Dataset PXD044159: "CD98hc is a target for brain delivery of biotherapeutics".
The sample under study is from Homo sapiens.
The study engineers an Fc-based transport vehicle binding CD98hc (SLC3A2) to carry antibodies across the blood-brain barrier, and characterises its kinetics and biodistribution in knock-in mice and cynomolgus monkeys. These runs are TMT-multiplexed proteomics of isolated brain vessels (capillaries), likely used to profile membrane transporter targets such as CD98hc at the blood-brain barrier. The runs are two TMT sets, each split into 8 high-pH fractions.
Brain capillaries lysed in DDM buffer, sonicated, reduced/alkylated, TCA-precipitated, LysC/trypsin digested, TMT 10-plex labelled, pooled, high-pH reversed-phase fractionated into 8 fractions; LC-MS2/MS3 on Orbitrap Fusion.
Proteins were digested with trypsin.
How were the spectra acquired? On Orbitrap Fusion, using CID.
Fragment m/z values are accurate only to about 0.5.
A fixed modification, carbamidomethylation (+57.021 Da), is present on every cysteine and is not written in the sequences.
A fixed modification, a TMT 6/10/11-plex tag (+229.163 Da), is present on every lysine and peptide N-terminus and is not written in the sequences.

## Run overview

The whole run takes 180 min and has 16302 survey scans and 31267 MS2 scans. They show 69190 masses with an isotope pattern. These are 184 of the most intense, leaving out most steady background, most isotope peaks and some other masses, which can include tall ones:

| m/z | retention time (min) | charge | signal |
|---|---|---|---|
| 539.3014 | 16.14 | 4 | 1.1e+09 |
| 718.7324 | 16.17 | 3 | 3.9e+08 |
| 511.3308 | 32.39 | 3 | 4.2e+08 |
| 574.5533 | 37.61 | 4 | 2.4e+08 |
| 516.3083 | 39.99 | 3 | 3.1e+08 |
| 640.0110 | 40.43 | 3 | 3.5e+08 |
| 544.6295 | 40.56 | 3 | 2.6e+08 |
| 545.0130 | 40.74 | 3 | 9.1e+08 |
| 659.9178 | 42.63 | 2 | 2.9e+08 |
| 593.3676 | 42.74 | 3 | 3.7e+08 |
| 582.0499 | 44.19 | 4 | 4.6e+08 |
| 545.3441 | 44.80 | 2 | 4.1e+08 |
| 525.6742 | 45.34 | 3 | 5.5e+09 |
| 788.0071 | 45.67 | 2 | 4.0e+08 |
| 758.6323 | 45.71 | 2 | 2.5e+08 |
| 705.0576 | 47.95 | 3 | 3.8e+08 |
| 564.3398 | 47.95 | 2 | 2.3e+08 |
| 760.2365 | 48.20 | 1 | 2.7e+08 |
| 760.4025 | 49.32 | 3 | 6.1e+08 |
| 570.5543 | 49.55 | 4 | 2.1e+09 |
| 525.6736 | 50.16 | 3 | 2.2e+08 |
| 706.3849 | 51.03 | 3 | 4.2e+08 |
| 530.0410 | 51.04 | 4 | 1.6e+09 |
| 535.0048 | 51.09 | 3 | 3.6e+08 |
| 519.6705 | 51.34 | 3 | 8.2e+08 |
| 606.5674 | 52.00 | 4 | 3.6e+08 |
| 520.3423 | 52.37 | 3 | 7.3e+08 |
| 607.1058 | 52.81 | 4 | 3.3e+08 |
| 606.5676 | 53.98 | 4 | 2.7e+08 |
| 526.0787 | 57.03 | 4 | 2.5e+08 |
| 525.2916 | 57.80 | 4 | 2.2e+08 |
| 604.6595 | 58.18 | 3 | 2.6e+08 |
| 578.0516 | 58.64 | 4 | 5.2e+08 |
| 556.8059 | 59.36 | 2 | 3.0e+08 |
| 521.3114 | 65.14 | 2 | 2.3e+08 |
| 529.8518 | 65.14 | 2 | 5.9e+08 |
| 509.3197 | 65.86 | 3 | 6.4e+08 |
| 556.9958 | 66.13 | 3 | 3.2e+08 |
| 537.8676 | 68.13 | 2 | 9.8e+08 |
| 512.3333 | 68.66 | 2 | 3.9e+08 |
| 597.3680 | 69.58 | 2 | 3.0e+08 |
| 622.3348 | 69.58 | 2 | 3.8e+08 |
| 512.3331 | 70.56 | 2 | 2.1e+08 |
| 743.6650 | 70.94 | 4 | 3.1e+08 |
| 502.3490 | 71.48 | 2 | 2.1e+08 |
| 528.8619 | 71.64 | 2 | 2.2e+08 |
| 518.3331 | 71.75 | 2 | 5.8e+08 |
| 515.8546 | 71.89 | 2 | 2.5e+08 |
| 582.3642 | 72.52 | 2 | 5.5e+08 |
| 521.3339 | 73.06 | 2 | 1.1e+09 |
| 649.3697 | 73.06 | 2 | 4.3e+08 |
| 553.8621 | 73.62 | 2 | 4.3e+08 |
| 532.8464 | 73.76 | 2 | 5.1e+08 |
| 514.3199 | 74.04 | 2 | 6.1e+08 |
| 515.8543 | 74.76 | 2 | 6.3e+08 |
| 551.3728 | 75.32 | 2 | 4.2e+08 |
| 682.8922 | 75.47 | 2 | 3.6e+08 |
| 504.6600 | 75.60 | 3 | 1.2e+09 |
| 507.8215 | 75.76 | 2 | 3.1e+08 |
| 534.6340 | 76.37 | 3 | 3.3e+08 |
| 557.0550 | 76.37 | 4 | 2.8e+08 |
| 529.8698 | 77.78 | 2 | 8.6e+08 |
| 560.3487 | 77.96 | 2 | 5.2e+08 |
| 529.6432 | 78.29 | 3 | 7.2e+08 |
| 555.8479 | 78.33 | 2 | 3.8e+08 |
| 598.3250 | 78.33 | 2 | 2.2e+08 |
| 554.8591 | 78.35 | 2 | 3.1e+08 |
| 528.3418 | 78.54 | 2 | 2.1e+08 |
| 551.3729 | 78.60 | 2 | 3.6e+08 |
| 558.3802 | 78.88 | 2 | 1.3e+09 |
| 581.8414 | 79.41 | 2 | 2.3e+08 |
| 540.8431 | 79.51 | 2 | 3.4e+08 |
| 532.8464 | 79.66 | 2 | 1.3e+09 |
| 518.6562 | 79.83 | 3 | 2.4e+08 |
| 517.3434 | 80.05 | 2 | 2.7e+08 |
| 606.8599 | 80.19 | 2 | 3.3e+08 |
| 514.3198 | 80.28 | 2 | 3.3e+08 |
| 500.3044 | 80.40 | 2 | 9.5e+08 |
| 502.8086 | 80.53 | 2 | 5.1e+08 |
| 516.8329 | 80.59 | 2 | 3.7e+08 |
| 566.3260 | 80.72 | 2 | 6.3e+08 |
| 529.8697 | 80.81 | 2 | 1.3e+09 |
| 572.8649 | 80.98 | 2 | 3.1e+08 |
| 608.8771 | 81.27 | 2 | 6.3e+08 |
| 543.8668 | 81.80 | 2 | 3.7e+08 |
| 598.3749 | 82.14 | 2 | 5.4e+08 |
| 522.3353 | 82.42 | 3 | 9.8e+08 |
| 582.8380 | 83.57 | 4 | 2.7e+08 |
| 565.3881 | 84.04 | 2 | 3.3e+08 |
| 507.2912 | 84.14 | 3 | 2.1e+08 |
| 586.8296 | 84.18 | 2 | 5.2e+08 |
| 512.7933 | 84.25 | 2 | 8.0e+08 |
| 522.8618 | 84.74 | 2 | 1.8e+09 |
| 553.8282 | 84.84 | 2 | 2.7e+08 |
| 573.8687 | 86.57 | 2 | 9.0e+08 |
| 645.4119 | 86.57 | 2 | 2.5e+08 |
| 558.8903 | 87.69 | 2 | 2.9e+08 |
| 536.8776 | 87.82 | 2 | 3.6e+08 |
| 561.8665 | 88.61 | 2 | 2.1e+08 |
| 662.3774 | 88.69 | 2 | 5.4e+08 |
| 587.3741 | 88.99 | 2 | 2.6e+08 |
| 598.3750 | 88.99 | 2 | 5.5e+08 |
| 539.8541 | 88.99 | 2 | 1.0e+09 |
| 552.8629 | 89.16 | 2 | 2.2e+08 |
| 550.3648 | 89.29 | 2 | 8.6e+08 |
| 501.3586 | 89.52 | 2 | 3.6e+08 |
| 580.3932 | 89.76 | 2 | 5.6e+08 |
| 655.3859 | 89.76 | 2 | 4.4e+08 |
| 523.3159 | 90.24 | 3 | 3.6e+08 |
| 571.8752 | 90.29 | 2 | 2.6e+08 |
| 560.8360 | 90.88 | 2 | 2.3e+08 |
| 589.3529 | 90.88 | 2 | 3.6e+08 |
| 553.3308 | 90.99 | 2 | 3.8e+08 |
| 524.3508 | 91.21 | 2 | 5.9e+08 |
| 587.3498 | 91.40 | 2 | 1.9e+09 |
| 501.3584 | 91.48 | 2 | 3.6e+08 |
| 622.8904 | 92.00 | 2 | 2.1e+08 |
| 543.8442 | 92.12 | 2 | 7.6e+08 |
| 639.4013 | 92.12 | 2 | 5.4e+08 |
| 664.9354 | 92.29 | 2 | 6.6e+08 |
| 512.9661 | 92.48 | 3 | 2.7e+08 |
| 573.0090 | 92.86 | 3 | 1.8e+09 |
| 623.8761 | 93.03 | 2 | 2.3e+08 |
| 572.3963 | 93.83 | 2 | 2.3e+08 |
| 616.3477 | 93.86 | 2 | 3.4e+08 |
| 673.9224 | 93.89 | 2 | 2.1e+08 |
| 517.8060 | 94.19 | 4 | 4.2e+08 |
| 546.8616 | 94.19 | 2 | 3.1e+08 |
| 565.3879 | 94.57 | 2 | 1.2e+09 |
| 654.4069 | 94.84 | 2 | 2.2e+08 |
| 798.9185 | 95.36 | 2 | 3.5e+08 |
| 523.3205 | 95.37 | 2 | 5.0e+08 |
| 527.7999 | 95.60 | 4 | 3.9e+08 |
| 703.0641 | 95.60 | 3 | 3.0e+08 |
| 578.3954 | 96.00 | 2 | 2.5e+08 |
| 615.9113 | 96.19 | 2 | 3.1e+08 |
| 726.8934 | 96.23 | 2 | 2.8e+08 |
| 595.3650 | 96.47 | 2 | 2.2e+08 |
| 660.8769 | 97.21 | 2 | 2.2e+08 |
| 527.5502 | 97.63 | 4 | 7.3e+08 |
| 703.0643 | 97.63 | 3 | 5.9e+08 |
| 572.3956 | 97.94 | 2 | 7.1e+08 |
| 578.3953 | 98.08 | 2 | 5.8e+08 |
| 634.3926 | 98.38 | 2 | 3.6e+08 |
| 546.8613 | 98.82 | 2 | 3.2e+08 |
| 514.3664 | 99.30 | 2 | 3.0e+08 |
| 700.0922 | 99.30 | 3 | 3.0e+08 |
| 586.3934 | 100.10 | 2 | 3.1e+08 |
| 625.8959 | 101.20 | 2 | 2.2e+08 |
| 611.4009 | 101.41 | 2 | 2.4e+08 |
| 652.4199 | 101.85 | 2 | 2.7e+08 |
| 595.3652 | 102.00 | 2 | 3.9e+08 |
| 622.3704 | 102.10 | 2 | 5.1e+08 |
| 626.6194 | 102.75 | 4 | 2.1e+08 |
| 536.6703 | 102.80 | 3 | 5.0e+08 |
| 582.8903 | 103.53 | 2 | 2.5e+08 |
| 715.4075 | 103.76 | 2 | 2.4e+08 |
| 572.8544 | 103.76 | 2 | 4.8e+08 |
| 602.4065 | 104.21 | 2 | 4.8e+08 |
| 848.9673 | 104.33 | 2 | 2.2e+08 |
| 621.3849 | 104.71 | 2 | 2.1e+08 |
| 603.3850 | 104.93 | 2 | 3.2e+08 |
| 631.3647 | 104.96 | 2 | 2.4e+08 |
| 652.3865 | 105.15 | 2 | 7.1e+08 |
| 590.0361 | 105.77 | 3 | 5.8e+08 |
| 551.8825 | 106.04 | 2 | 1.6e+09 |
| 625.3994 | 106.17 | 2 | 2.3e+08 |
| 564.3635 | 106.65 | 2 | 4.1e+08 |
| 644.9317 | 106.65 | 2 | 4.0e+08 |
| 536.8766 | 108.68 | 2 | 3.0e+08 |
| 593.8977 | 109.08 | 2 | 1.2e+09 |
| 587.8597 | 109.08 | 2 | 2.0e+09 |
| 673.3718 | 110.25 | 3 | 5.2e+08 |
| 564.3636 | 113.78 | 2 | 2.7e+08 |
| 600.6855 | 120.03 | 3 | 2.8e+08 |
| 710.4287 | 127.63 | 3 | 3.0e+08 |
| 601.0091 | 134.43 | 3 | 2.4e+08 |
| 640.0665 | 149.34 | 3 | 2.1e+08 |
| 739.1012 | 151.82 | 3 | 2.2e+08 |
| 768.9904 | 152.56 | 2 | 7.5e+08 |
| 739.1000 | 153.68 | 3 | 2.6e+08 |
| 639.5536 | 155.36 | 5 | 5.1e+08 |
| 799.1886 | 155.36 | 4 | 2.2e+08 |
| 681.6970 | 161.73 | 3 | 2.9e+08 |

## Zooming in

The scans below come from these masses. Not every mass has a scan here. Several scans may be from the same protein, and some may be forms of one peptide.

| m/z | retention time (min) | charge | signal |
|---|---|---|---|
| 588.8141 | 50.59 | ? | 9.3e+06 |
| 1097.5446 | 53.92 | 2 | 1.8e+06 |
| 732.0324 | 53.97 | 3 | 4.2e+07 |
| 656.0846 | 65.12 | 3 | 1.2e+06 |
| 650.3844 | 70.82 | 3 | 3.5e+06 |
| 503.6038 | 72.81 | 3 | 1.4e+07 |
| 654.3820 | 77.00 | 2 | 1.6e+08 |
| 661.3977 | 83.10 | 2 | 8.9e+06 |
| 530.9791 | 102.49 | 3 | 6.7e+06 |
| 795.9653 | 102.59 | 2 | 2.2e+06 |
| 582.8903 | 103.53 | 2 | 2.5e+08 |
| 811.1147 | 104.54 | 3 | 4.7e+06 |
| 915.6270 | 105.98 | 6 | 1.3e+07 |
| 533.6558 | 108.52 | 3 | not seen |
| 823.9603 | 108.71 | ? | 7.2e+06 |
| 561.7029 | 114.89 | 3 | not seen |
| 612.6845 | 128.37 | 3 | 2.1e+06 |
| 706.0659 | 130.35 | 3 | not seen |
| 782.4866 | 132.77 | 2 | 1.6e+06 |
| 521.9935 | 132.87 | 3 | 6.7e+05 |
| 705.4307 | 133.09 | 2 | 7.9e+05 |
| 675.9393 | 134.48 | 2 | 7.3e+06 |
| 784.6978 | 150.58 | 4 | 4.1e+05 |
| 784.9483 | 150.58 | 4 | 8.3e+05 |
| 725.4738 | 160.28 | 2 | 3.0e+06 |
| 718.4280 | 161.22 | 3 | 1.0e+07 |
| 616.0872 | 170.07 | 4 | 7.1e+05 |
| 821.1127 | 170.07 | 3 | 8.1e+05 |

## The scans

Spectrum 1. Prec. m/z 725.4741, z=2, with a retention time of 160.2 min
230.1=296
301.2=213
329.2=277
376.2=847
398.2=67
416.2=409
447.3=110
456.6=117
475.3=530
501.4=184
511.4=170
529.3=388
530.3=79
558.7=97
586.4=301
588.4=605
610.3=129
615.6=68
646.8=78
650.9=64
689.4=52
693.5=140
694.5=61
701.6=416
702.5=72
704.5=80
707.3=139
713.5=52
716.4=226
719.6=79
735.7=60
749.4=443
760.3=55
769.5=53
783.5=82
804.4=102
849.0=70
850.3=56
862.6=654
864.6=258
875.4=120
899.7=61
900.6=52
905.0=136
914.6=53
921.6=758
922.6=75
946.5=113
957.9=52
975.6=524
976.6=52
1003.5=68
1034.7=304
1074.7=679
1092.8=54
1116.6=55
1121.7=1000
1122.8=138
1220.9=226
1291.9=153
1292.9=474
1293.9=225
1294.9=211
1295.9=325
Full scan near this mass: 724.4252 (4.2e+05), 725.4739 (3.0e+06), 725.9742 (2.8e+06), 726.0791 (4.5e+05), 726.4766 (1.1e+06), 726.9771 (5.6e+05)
Putative peptide: VSIGYLLVK, 0.99
Annotated peaks:
- 376.2: y1
- 475.3: y2
- 588.4: y3
- 701.6: y4
- 864.6: y5
- 921.6: y6
- 1034.7: y7
- 1121.7: y8
- 329.2: b1
- 416.2: b2
- 529.3: b3
- 586.4: b4
- 749.4: b5
- 862.6: b6
- 975.6: b7
- 1074.7: b8
- 398.2: b2-H2O
- 511.4: b3-H2O
- 301.2: a1
- 501.4: a3
- 716.4: prec-H2O(2+)
- 530.3: b3+i
- 702.5: y4+i
- 922.6: y6+i
- 976.6: b7+i
- 1122.8: y8+i

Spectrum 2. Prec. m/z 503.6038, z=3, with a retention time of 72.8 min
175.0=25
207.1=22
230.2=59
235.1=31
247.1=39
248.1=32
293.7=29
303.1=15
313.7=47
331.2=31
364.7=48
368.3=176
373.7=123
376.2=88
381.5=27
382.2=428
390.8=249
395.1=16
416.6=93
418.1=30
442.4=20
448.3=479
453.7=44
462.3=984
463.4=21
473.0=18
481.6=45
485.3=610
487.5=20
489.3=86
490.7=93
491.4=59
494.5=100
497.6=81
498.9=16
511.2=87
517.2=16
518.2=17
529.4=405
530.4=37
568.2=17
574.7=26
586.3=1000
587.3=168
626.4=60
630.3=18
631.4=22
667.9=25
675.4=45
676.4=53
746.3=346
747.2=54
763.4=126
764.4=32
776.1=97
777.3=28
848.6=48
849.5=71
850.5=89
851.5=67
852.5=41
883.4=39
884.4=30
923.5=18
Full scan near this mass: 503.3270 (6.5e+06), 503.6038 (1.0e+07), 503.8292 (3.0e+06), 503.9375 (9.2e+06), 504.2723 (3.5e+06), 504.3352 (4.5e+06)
Putative peptide: VSIPHCPAGWR, 0.99
Annotated peaks:
- 175.0: y1
- 418.1: y3
- 489.3: y4
- 586.3: y5
- 293.7: y5(2+)
- 746.3: y6
- 883.4: y7
- 442.4: y7(2+)
- 490.7: y8(2+)
- 529.4: b3
- 626.4: b4
- 763.4: b5
- 382.2: b5(2+)
- 923.5: b6
- 462.3: b6(2+)
- 511.2: b7(2+)
- 574.7: b9(2+)
- 667.9: b10(2+)
- 497.6: prec-H2O(3+)
- 530.4: b3+i
- 587.3: y5+i
- 747.2: y6+i
- 764.4: b5+i

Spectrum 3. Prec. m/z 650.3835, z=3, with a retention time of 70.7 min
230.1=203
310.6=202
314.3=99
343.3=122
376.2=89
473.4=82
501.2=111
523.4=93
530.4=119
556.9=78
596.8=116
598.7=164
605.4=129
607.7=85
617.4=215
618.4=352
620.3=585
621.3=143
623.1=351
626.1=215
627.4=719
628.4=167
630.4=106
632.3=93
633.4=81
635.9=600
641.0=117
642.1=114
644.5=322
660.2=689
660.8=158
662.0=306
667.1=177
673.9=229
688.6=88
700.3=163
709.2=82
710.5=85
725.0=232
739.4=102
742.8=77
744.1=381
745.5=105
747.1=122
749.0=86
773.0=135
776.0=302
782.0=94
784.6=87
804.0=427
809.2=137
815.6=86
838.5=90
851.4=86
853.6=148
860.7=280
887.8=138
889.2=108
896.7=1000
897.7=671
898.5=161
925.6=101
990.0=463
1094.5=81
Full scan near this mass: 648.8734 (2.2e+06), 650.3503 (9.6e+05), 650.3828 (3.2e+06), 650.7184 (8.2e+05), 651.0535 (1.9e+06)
Putative peptide: IGTPTRPCPLPPGK, 0.99
Annotated peaks:
- 376.2: y1
- 530.4: y3
- 627.4: y4
- 314.3: y4(2+)
- 1094.5: y8
- 626.1: y9(2+)
- 725.0: y11(2+)
- 804.0: y13(2+)
- 343.3: b1
- 501.2: b3
- 556.9: b8(2+)
- 605.4: b9(2+)
- 662.0: b10(2+)
- 710.5: b11(2+)
- 838.5: b6-NH3
- 473.4: a3
- 644.5: prec-H2O(3+)
- 628.4: y4+i

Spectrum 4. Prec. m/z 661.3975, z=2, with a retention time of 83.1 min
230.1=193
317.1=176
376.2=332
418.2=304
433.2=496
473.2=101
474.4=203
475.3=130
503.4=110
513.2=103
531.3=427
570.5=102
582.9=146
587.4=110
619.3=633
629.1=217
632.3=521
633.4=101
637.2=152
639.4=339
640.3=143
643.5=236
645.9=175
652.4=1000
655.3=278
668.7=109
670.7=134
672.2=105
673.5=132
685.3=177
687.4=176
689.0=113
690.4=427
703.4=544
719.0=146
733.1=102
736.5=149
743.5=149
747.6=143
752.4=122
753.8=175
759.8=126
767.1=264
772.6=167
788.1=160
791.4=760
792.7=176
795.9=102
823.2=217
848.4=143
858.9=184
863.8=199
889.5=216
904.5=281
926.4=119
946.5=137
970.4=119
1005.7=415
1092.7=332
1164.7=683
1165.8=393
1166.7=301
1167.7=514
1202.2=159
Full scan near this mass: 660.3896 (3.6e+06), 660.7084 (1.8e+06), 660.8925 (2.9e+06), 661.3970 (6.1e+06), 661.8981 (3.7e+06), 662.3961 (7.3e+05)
Putative peptide: STITAWGK, 0.99
Annotated peaks:
- 376.2: y1
- 433.2: y2
- 619.3: y3
- 690.4: y4
- 791.4: y5
- 904.5: y6
- 1005.7: y7
- 317.1: b1
- 418.2: b2
- 531.3: b3
- 632.3: b4
- 703.4: b5
- 889.5: b6
- 946.5: b7
- 513.2: b3-H2O
- 503.4: a3 or y7(2+)
- 652.4: prec-H2O(2+)
- 633.4: b4+i

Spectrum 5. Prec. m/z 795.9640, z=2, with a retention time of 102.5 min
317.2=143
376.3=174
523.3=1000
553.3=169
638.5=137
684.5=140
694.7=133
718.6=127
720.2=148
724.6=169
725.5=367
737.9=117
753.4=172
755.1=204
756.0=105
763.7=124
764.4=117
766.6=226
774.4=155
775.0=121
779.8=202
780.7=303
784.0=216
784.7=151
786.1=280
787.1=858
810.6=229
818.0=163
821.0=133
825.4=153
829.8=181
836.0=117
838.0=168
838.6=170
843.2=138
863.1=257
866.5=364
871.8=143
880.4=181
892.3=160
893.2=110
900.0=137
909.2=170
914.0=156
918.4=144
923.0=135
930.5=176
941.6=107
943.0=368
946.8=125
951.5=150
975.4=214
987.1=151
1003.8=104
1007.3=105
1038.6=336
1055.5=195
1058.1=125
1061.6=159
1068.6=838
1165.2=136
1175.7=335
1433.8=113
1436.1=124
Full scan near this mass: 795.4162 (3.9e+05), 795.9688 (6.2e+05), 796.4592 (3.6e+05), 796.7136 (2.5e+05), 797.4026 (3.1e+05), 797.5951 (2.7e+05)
Putative peptide: SVHSLISDFK, 0.99
Annotated peaks:
- 376.3: y1
- 523.3: y2
- 725.5: y4
- 951.5: y6
- 1038.6: y7
- 1175.7: y8
- 317.2: b1
- 553.3: b3
- 753.4: b5
- 866.5: b6
- 1068.6: b8
- 787.1: prec-H2O(2+)

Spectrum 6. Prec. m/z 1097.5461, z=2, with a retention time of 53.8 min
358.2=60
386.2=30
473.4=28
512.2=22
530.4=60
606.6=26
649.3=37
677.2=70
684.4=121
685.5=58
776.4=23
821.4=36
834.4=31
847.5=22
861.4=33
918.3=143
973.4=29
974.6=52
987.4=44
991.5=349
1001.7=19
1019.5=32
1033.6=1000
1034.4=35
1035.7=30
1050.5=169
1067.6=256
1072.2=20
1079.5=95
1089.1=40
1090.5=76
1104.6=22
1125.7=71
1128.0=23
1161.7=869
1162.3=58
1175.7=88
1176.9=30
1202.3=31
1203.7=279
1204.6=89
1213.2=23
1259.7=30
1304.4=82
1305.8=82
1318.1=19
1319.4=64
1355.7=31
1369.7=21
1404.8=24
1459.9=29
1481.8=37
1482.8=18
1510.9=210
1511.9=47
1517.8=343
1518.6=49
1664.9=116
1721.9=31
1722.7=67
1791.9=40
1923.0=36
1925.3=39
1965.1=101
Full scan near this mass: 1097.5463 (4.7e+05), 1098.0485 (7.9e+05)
Putative peptide: GVSGFP(ox)GADGIP(ox)GHP(ox)GQGGPR, 0.75
Annotated peaks:
- 684.4: y7
- 821.4: y8
- 991.5: y10
- 1104.6: y11
- 1161.7: y12
- 1404.8: y15
- 1517.8: y16
- 1664.9: y17
- 1721.9: y18
- 473.4: b3
- 530.4: b4
- 847.5: b7
- 918.3: b8
- 1033.6: b9
- 1090.5: b10
- 1203.7: b11
- 1510.9: b14
- 1923.0: b19
- 974.6: y10-NH3
- 1259.7: y13-NH3
- 512.2: b4-H2O
- 1355.7: b13-H2O
- 358.2: a2
- 1175.7: a11
- 685.5: y7+i
- 1034.4: b9+i
- 1204.6: b11+i
- 1511.9: b14+i
- 1518.6: y16+i

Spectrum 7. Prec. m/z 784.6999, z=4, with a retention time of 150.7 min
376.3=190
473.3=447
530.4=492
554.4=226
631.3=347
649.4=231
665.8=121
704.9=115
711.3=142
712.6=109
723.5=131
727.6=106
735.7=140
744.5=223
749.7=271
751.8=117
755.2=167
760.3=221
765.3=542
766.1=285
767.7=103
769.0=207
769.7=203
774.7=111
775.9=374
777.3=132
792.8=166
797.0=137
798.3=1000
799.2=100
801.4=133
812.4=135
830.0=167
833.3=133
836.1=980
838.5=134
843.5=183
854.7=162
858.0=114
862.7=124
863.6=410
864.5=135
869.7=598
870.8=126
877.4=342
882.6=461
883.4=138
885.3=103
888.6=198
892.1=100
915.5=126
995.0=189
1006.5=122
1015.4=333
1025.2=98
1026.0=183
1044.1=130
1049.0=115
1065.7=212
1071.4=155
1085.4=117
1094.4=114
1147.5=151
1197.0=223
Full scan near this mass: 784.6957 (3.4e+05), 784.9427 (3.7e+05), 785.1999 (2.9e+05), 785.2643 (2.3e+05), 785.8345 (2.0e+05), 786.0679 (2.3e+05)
Putative peptide: AALVAGMYPNLVHVDRENLVLTGPK, 0.90
Annotated peaks:
- 376.3: y1
- 473.3: y2
- 530.4: y3
- 631.3: y4
- 744.5: y5
- 1065.7: y17(2+)
- 712.6: b6
- 1006.5: b8
- 1197.0: b20(2+)
- 798.3: b20(3+)
- 836.1: b21(3+)
- 869.7: b22(3+)
- 765.3: y18(3+) or b19(3+)
- 843.5: y6 or b7
- 1147.5: y18(2+) or b19(2+)

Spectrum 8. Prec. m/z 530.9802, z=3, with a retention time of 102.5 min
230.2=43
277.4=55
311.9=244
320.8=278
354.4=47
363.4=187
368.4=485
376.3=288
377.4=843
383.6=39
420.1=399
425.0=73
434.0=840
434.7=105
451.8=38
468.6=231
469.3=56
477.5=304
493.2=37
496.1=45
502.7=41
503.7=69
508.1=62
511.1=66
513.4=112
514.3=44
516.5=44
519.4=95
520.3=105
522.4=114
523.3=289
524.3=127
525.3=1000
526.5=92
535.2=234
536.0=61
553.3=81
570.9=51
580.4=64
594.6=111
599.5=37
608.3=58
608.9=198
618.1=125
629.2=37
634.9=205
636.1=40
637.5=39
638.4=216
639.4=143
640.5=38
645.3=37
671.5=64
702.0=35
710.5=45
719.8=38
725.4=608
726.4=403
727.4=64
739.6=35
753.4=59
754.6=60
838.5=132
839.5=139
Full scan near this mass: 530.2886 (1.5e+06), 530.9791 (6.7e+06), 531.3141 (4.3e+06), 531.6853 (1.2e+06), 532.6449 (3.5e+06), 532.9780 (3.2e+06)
The same neutral mass as scan 5, in a different charge state and at about the same time. Shared peaks include that scan's b3, b5, y1, y2 and y4.
Putative peptide: SVHSLISDFK, 0.99
Annotated peaks:
- 376.3: y1
- 523.3: y2
- 638.4: y3
- 725.4: y4
- 363.4: y4(2+)
- 838.5: y5
- 420.1: y5(2+)
- 553.3: b3
- 320.8: b4(2+)
- 753.4: b5
- 377.4: b5(2+)
- 434.0: b6(2+)
- 477.5: b7(2+)
- 368.4: b5-H2O(2+)
- 524.3: y2+i

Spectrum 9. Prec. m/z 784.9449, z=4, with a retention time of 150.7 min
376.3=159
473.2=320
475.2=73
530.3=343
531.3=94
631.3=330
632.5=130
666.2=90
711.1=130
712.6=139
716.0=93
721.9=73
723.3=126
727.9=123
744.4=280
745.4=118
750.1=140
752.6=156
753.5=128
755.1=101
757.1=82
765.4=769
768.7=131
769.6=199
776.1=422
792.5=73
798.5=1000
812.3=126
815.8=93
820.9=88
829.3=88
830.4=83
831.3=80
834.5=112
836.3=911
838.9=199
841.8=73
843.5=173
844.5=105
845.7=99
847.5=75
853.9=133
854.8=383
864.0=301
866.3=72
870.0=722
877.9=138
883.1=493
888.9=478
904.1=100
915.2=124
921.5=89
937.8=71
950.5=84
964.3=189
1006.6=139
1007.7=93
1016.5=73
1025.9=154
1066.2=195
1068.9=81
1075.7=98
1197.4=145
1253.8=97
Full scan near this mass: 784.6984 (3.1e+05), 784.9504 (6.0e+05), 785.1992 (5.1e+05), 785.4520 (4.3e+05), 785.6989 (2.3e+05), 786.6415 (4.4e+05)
Compared with scan 7, this peptide measures about 0.98 Da heavier. Shared peaks include that scan's b21(3+), b22(3+), y1, y2, y3, y4, y5 and y17(2+).
Putative peptide: AALVAGMYPN(deam)LVHVDRENLVLTGPK, 0.60; or AALVAGMYPNLVHVDREN(deam)LVLTGPK, 0.15
The peaks do not settle the modification site.
Annotated peaks (best match):
- 376.3: y1
- 473.2: y2
- 530.3: y3
- 631.3: y4
- 744.4: y5
- 853.9: y13(2+)
- 1066.2: y17(2+)
- 712.6: b6
- 1006.6: b8
- 716.0: b12(2+)
- 727.9: b18(3+)
- 1197.4: b20(2+)
- 798.5: b20(3+)
- 1253.8: b21(2+)
- 836.3: b21(3+)
- 870.0: b22(3+)
- 888.9: b23(3+)
- 765.4: y18(3+) or b19(3+)
- 843.5: y6 or b7
- 531.3: y3+i
- 632.5: y4+i
- 745.4: y5+i
- 1007.7: b8+i

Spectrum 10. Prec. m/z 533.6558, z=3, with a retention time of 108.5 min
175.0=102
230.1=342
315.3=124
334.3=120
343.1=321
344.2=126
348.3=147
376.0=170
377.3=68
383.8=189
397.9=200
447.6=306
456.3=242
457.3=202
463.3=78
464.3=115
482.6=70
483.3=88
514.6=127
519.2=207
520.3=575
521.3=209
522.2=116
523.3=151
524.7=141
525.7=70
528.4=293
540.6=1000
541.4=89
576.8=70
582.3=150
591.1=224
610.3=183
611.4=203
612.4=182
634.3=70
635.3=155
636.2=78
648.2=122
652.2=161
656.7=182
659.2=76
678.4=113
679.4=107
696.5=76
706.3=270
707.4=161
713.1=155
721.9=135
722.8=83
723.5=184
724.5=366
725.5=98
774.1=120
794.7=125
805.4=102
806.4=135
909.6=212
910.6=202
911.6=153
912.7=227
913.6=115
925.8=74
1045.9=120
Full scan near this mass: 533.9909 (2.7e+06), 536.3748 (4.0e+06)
Putative peptide: RPIVVVADTMLR, 0.99
Annotated peaks:
- 175.0: y1
- 520.3: y4
- 635.3: y5
- 706.3: y6
- 805.4: y7
- 483.3: b2
- 348.3: b4(2+)
- 794.7: b5
- 397.9: b5(2+)
- 447.6: b6(2+)
- 540.6: b8(2+)
- 591.1: b9(2+)
- 656.7: b10(2+)
- 713.1: b11(2+)
- 678.4: b4-NH3
- 521.3: y4+i
- 636.2: y5+i
- 707.4: y6+i

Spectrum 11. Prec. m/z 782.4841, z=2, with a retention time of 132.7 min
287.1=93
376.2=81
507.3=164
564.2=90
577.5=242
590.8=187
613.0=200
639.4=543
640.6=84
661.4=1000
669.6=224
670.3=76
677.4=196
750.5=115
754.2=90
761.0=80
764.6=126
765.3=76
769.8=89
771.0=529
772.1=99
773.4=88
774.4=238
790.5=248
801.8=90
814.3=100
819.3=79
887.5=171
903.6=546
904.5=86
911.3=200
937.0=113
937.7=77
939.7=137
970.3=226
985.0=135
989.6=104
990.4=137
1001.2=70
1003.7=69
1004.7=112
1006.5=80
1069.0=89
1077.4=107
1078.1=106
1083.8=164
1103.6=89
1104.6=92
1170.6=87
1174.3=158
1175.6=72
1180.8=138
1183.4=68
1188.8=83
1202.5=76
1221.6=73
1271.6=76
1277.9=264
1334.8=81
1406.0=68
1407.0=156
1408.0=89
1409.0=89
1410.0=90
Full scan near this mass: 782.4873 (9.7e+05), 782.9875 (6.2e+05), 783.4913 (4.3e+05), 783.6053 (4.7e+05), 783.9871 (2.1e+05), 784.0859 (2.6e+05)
Putative peptide: GPPPVILPGMK, 0.99
Annotated peaks:
- 376.2: y1
- 507.3: y2
- 661.4: y4
- 774.4: y5
- 887.5: y6
- 1083.8: y8
- 1180.8: y9
- 590.8: y9(2+)
- 1277.9: y10
- 639.4: y10(2+)
- 287.1: b1
- 677.4: b5
- 790.5: b6
- 903.6: b7
- 1188.8: b10
- 1170.6: b10-H2O
- 904.5: b7+i

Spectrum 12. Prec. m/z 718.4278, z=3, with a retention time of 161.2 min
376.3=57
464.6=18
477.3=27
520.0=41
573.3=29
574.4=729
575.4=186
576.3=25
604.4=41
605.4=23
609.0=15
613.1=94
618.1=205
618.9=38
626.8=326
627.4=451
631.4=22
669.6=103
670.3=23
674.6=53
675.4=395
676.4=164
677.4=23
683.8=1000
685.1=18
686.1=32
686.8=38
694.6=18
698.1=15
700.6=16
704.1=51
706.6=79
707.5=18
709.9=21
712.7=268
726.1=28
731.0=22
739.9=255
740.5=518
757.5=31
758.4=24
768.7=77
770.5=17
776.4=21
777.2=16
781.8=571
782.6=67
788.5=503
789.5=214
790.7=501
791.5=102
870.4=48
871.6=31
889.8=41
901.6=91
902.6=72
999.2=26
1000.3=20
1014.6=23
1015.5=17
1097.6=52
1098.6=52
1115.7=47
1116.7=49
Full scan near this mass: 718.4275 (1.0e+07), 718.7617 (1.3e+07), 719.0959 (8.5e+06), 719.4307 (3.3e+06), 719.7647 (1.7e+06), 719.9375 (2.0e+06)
Putative peptide: WEVLIGSTHILTPTK, 0.99
Annotated peaks:
- 376.3: y1
- 477.3: y2
- 574.4: y3
- 675.4: y4
- 788.5: y5
- 901.6: y6
- 520.0: y7(2+)
- 757.5: b4
- 1014.6: b7
- 1115.7: b8
- 626.8: b9(2+)
- 683.8: b10(2+)
- 739.9: b11(2+)
- 790.7: b12(2+)
- 1097.6: b8-H2O
- 618.1: b9-H2O(2+)
- 712.7: prec-H2O(3+)
- 575.4: y3+i
- 676.4: y4+i
- 789.5: y5+i
- 1015.5: b7+i

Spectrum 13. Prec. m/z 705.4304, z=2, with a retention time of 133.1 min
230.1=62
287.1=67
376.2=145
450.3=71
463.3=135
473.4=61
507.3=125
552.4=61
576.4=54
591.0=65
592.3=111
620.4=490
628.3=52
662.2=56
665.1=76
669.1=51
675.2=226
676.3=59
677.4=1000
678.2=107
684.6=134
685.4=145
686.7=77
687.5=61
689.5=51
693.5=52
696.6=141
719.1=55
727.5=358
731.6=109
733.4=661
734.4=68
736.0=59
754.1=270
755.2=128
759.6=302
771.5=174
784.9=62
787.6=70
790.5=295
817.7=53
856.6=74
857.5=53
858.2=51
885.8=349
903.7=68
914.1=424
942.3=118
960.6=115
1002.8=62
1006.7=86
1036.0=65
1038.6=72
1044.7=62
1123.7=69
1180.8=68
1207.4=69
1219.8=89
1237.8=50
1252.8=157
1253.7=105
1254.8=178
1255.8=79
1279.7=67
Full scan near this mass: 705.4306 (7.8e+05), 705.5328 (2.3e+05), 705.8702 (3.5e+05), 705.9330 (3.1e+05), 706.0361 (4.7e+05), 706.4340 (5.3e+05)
Putative peptide: GYGILPGFK, 0.99
Annotated peaks:
- 376.2: y1
- 677.4: y4
- 790.5: y5
- 903.7: y6
- 960.6: y7
- 1123.7: y8
- 287.1: b1
- 450.3: b2
- 507.3: b3
- 620.4: b4
- 733.4: b5
- 696.6: prec-H2O(2+)
- 678.2: y4+i
- 734.4: b5+i

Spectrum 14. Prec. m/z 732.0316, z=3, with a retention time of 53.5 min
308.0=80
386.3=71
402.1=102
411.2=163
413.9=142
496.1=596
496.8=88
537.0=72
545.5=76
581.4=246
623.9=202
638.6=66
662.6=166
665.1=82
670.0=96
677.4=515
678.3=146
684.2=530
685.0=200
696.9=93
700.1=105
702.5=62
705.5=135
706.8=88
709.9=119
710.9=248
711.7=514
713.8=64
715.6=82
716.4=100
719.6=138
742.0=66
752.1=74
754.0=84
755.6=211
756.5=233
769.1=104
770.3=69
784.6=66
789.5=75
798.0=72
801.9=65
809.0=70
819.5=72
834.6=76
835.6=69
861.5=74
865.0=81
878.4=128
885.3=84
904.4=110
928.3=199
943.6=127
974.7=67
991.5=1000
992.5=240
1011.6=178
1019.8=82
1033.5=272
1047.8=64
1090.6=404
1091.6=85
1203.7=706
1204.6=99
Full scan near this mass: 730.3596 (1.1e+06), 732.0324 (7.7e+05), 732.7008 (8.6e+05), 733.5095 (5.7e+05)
Putative peptide: GVSGFP(ox)GADGIP(ox)GHP(ox)GQGGPR, 0.60; or GVSGFP(ox)GADGIP(ox)GHPGQGGP(ox)R, 0.15
The peaks do not settle the modification site.
Annotated peaks (best match):
- 684.2: y7
- 411.2: y8(2+)
- 878.4: y9
- 991.5: y10
- 496.1: y10(2+)
- 581.4: y12(2+)
- 677.4: b5
- 1033.5: b9
- 1090.6: b10
- 1203.7: b11
- 537.0: b10-H2O(2+)
- 819.5: a7
- 678.3: b5+i
- 685.0: y7+i
- 992.5: y10+i
- 1091.6: b10+i
- 1204.6: b11+i

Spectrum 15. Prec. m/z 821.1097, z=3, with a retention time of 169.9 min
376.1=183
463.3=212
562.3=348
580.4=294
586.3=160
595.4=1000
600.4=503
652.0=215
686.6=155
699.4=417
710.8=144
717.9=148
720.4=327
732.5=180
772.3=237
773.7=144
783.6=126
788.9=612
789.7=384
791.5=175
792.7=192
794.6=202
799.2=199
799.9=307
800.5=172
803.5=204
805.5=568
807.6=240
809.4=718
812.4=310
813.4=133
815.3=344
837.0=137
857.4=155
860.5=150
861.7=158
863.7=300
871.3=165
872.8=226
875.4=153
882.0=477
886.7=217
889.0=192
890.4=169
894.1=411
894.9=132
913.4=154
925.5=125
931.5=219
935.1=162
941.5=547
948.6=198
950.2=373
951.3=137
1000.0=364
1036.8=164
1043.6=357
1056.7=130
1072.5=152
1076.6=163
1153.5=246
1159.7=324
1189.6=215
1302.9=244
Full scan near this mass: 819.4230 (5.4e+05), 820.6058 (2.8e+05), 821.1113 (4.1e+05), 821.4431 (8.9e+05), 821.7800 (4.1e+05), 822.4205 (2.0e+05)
Putative peptide: GFASQVEQLISMGANVHSK, 0.99
Annotated peaks:
- 463.3: y2
- 600.4: y3
- 699.4: y4
- 941.5: y7
- 1072.5: y8
- 1159.7: y9
- 580.4: y9(2+)
- 720.4: b5
- 948.6: b7
- 1076.6: b8
- 1189.6: b9
- 595.4: b9(2+)
- 1302.9: b10
- 652.0: b10(2+)
- 882.0: b15(2+)
- 1000.0: b17(2+)
- 1043.6: b18(2+)
- 586.3: b9-H2O(2+)
- 686.6: b11-H2O(2+)
- 931.5: b16(2+) or b7-NH3
- 815.3: prec-H2O(3+)

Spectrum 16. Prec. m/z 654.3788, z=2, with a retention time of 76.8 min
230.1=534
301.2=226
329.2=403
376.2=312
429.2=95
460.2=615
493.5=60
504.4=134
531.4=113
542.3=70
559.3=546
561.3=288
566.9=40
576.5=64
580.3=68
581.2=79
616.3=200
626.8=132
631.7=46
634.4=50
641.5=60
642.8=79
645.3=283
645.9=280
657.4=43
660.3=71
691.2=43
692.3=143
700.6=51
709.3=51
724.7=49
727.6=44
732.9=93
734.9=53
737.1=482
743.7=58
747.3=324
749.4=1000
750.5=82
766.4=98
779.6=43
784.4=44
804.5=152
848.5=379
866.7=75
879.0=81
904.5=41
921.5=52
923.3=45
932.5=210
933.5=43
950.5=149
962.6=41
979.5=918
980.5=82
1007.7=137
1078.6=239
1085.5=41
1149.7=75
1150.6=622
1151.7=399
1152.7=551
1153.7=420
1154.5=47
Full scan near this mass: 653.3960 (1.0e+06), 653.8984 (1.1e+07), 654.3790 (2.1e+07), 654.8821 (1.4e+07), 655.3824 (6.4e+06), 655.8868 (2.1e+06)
Putative peptide: VMTWQGK, 0.75; or VMTWGQK, 0.15
The order of two neighbouring residues is in doubt.
Annotated peaks (best match):
- 376.2: y1
- 848.5: y5
- 979.5: y6
- 329.2: b1
- 460.2: b2
- 932.5: b6
- 301.2: a1
- 904.5: a6
- 561.3: b3 or y3
- 747.3: y4 or b4
- 645.3: prec-H2O(2+)
- 933.5: b6+i
- 980.5: y6+i

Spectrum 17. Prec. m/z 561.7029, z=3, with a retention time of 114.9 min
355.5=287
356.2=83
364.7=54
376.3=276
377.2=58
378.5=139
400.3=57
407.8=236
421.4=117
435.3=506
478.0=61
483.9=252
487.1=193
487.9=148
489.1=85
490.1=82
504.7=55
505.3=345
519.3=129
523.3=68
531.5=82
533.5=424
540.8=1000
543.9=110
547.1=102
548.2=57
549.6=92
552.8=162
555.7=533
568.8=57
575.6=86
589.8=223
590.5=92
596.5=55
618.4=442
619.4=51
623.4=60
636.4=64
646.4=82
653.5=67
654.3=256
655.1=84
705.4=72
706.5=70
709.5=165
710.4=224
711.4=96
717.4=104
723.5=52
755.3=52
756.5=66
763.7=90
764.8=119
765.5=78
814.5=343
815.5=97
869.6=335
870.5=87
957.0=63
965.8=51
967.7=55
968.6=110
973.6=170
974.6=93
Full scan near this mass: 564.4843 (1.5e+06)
Putative peptide: RLGTVLPVIEK, 0.99
Annotated peaks:
- 376.3: y1
- 505.3: y2
- 618.4: y3
- 717.4: y4
- 814.5: y5
- 407.8: y5(2+)
- 756.5: b5
- 869.6: b6
- 435.3: b6(2+)
- 483.9: b7(2+)
- 533.5: b8(2+)
- 589.8: b9(2+)
- 654.3: b10(2+)
- 555.7: prec-H2O(3+)
- 377.2: y1+i
- 619.4: y3+i
- 815.5: y5+i
- 870.5: b6+i

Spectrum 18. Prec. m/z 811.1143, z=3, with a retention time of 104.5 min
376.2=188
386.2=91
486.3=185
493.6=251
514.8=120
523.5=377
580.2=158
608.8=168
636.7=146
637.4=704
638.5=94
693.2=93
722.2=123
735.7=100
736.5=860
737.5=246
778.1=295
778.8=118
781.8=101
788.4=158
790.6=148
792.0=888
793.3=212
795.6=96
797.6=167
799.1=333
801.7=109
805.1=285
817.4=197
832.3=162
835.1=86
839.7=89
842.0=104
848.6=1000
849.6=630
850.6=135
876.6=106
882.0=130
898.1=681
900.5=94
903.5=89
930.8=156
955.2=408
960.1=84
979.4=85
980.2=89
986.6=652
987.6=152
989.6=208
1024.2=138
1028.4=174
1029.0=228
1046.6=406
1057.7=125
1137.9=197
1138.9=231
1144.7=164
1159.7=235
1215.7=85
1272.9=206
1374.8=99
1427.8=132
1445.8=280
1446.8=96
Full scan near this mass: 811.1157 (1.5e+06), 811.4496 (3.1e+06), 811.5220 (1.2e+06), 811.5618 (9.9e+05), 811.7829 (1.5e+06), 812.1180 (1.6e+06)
Putative peptide: GVSSQETAGIGASAHLVNFK, 0.99
Annotated peaks:
- 376.2: y1
- 523.5: y2
- 637.4: y3
- 736.5: y4
- 849.6: y5
- 986.6: y6
- 1057.7: y7
- 1144.7: y8
- 1215.7: y9
- 1272.9: y10
- 722.2: y12(2+)
- 980.2: y17(2+)
- 386.2: b2
- 817.4: b6
- 989.6: b8
- 1046.6: b9
- 1159.7: b10
- 608.8: b11(2+)
- 1374.8: b13
- 1445.8: b14
- 792.0: b15(2+)
- 848.6: b16(2+)
- 898.1: b17(2+)
- 955.2: b18(2+)
- 799.1: y14-H2O(2+)
- 900.5: b7-H2O
- 839.7: b16-H2O(2+)
- 805.1: prec-H2O(3+)
- 638.5: y3+i
- 737.5: y4+i
- 850.6: y5+i
- 987.6: y6+i
- 1446.8: b14+i

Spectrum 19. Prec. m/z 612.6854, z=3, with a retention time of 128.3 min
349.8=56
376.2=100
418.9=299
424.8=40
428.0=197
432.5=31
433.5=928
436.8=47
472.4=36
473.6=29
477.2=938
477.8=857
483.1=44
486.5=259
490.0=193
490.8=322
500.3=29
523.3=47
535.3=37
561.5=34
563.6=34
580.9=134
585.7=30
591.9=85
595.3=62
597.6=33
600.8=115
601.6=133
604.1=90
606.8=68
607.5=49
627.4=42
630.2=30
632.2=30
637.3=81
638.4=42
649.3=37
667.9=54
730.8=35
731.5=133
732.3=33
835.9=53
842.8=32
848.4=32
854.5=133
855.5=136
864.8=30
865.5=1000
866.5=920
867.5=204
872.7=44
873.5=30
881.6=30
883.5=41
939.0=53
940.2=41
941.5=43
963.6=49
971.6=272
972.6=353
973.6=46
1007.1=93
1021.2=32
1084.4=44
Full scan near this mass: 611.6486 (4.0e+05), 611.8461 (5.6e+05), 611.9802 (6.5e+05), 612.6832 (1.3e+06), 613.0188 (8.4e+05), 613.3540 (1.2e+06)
Putative peptide: GIGVAASSVPMNFK, 0.90
Annotated peaks:
- 376.2: y1
- 523.3: y2
- 637.3: y3
- 865.5: y5
- 433.5: y5(2+)
- 627.4: b5
- 872.7: b8
- 971.6: b9
- 486.5: b9(2+)
- 600.8: b11(2+)
- 854.5: b8-H2O
- 477.2: b9-H2O(2+)
- 638.4: y3+i
- 873.5: b8+i

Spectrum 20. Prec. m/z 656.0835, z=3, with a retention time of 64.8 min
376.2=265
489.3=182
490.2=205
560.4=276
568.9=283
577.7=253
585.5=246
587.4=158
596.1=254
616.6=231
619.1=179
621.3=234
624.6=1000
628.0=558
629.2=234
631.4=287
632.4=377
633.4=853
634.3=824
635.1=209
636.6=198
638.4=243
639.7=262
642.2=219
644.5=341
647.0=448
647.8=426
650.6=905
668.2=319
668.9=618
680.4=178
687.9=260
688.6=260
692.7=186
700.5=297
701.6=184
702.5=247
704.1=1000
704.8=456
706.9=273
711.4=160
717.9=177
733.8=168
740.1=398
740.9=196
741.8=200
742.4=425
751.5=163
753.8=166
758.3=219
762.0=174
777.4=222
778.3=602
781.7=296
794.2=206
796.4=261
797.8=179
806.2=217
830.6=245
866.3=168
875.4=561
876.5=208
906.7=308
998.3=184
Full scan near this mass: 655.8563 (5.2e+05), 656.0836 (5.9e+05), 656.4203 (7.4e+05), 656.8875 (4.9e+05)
Putative peptide: KIPPANGQAAAIK, 0.99
Annotated peaks:
- 376.2: y1
- 489.3: y2
- 560.4: y3
- 631.4: y4
- 702.5: y5
- 830.6: y6
- 585.5: y10(2+)
- 587.4: b1
- 700.5: b2
- 568.9: b7(2+)
- 668.2: b9(2+)
- 704.1: b10(2+)

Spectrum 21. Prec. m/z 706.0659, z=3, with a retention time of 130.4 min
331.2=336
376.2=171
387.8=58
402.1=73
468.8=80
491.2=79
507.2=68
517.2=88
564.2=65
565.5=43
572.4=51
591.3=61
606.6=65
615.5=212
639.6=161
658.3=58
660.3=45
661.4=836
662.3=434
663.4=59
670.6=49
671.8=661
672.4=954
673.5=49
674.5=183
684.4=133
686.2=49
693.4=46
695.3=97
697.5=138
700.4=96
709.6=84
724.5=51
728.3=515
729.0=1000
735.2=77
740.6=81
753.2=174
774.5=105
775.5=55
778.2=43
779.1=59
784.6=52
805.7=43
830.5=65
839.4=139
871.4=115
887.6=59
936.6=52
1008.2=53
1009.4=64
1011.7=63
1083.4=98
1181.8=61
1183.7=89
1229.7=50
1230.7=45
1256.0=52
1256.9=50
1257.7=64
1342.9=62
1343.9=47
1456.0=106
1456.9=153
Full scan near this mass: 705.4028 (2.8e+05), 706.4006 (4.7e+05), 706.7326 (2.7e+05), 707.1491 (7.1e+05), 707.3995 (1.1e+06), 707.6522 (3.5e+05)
Against scan 11, this peptide measures about 552.22 Da heavier. Recurring here: that scan's y1, y2, y4, y5, y6 and y10(2+). Moved by the same mass: scan 11's b1 to 839.4 (b7 here), b5 to 1229.7 (b11 here), b6 to 1342.9 (b12 here), b7 to 1456.0 (b13 here).
Putative peptide: GDP(ox)GPP(ox)GPPPVILPGMK, 0.70
Annotated peaks:
- 376.2: y1
- 507.2: y2
- 564.2: y3
- 661.4: y4
- 331.2: y4(2+)
- 774.5: y5
- 387.8: y5(2+)
- 887.6: y6
- 639.6: y10(2+)
- 724.5: y12(2+)
- 402.1: b2
- 572.4: b4
- 839.4: b7
- 468.8: b8(2+)
- 517.2: b9(2+)
- 1229.7: b11
- 615.5: b11(2+)
- 1342.9: b12
- 671.8: b12(2+)
- 1456.0: b13
- 728.3: b13(2+)
- 805.7: b15(2+)
- 871.4: b16(2+)
- 700.4: prec-H2O(3+)
- 662.3: y4+i
- 775.5: y5+i
- 1230.7: b11+i
- 1343.9: b12+i

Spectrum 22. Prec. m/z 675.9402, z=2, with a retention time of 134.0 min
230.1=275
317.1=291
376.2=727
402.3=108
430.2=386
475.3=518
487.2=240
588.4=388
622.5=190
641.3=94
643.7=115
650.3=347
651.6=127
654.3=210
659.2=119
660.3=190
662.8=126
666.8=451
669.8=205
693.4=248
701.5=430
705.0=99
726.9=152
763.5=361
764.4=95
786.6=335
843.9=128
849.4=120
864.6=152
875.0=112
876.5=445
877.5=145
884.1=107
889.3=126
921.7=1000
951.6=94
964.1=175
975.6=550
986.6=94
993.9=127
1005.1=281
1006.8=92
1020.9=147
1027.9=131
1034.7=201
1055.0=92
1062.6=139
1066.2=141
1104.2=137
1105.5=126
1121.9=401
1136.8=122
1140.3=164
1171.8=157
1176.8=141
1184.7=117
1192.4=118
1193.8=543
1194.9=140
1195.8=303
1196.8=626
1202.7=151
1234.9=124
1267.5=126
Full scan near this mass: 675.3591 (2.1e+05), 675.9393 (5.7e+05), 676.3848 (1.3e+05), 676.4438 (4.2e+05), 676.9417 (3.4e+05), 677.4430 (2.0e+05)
Against scan 1, the neutral mass is about 99.07 Da lighter. Shared peaks include that scan's y1, y2, y3, y4, y5, y6 and y7. Moved by the same mass: scan 1's b2 to 317.1 (b1 here), b3 to 430.2 (b2 here), b4 to 487.2 (b3 here), b5 to 650.3 (b4 here), b6 to 763.5 (b5 here).
Putative peptide: SIGYLLVK, 0.99
Annotated peaks:
- 376.2: y1
- 475.3: y2
- 588.4: y3
- 701.5: y4
- 864.6: y5
- 921.7: y6
- 1034.7: y7
- 317.1: b1
- 430.2: b2
- 487.2: b3
- 650.3: b4
- 763.5: b5
- 876.5: b6
- 975.6: b7
- 402.3: a2
- 666.8: prec-H2O(2+)
- 764.4: b5+i
- 877.5: b6+i

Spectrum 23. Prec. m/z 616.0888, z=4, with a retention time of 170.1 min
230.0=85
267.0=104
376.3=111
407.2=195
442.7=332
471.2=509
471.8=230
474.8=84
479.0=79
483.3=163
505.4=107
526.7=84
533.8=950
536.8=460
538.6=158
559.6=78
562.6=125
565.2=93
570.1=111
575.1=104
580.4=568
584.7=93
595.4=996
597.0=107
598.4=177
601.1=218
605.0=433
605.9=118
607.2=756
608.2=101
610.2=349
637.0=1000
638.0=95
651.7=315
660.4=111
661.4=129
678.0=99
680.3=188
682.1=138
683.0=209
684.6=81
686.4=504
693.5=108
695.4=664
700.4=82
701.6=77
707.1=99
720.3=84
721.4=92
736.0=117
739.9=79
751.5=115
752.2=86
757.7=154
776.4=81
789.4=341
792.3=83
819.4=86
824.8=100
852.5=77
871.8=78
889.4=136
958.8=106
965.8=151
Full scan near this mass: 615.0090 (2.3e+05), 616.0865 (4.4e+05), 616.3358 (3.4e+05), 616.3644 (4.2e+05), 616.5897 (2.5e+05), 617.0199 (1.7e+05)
Same neutral mass as scan 15, at another charge and at about the same time. Shared peaks include scan 15's b5, b9(2+), b10(2+) and y9(2+).
Putative peptide: GFASQVEQLISMGANVHSK, 0.99
Annotated peaks:
- 376.3: y1
- 442.7: y6(2+)
- 536.8: y8(2+)
- 580.4: y9(2+)
- 637.0: y10(2+)
- 693.5: y11(2+)
- 757.7: y12(2+)
- 871.8: y14(2+)
- 720.3: b5
- 819.4: b6
- 595.4: b9(2+)
- 651.7: b10(2+)
- 695.4: b11(2+)
- 789.4: b13(2+)
- 686.4: b11-H2O(2+)
- 505.4: b3 or y12(3+)

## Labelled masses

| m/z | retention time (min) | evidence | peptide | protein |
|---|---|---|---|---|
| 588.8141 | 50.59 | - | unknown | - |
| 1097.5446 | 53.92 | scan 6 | GVSGFP(ox)GADGIP(ox)GHP(ox)GQGGPR (uncertain) | COL4A2, if the peptide is right |
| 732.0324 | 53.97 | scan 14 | GVSGFP(ox)GADGIP(ox)GHP(ox)GQGGPR (uncertain) | COL4A2, if the peptide is right |
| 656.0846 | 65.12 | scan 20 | KIPPANGQAAAIK | YTHDC2 |
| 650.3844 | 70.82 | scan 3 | IGTPTRPCPLPPGK | EPS15 |
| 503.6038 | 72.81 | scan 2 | VSIPHCPAGWR | COL4A2 |
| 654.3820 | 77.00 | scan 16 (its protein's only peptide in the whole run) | VMTWQGK (uncertain) | ZYG11A, if the peptide is right (rests on one peptide) |
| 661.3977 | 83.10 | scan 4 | STITAWGK | NAMPT |
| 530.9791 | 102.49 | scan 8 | SVHSLISDFK | STXBP1 |
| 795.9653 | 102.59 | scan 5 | SVHSLISDFK | STXBP1 |
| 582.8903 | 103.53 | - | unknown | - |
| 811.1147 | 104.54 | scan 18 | GVSSQETAGIGASAHLVNFK | NAMPT |
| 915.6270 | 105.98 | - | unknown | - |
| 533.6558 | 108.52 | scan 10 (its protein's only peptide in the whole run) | RPIVVVADTMLR | OTUD7B (or a close relative) (rests on one peptide) |
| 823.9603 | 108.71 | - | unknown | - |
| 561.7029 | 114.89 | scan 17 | RLGTVLPVIEK | UTP20 |
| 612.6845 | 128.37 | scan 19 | GIGVAASSVPMNFK | TFIP11 |
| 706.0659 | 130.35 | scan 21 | GDP(ox)GPP(ox)GPPPVILPGMK (uncertain) | COL4A2, if the peptide is right |
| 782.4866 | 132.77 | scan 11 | GPPPVILPGMK | COL4A2 |
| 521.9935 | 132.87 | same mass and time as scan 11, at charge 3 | GPPPVILPGMK | COL4A2 |
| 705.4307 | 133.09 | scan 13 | GYGILPGFK | ADGRF5 |
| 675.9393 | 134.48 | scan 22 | SIGYLLVK | COL4A2 |
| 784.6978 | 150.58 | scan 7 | AALVAGMYPNLVHVDRENLVLTGPK | YTHDC2 |
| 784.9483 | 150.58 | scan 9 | AALVAGMYPN(deam)LVHVDRENLVLTGPK (uncertain) | YTHDC2, if the peptide is right |
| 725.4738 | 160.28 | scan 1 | VSIGYLLVK | COL4A2 |
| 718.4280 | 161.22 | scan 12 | WEVLIGSTHILTPTK | a variant or close relative of STXBP1 |
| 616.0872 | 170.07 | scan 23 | GFASQVEQLISMGANVHSK | YTHDC2 |
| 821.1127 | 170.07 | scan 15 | GFASQVEQLISMGANVHSK | YTHDC2 |

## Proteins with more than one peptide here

- Scans 1, 2, 11 and 22: 4 peptides of Collagen alpha-2(IV) chain (COL4A2, P08572). These scans cover residues 977-987, 1486-1494 and 1607-1617 of its 1712 residues. Scans 6, 14 and 21 may belong here too.
- Scans 4 and 18: 2 peptides of Nicotinamide phosphoribosyltransferase (NAMPT, P43490). These scans cover residues 197-216 and 248-255 of its 491 residues.
- Scans 5, 8 and 12: 2 peptides of Syntaxin-binding protein 1 (STXBP1, P61764) or of its close relatives.
- Scans 7, 15, 20 and 23: 3 peptides of 3'-5' RNA helicase YTHDC2 (YTHDC2, Q9H6S0). These scans cover residues 518-536, 973-997 and 1016-1028 of its 1430 residues. Scan 9 may belong here too.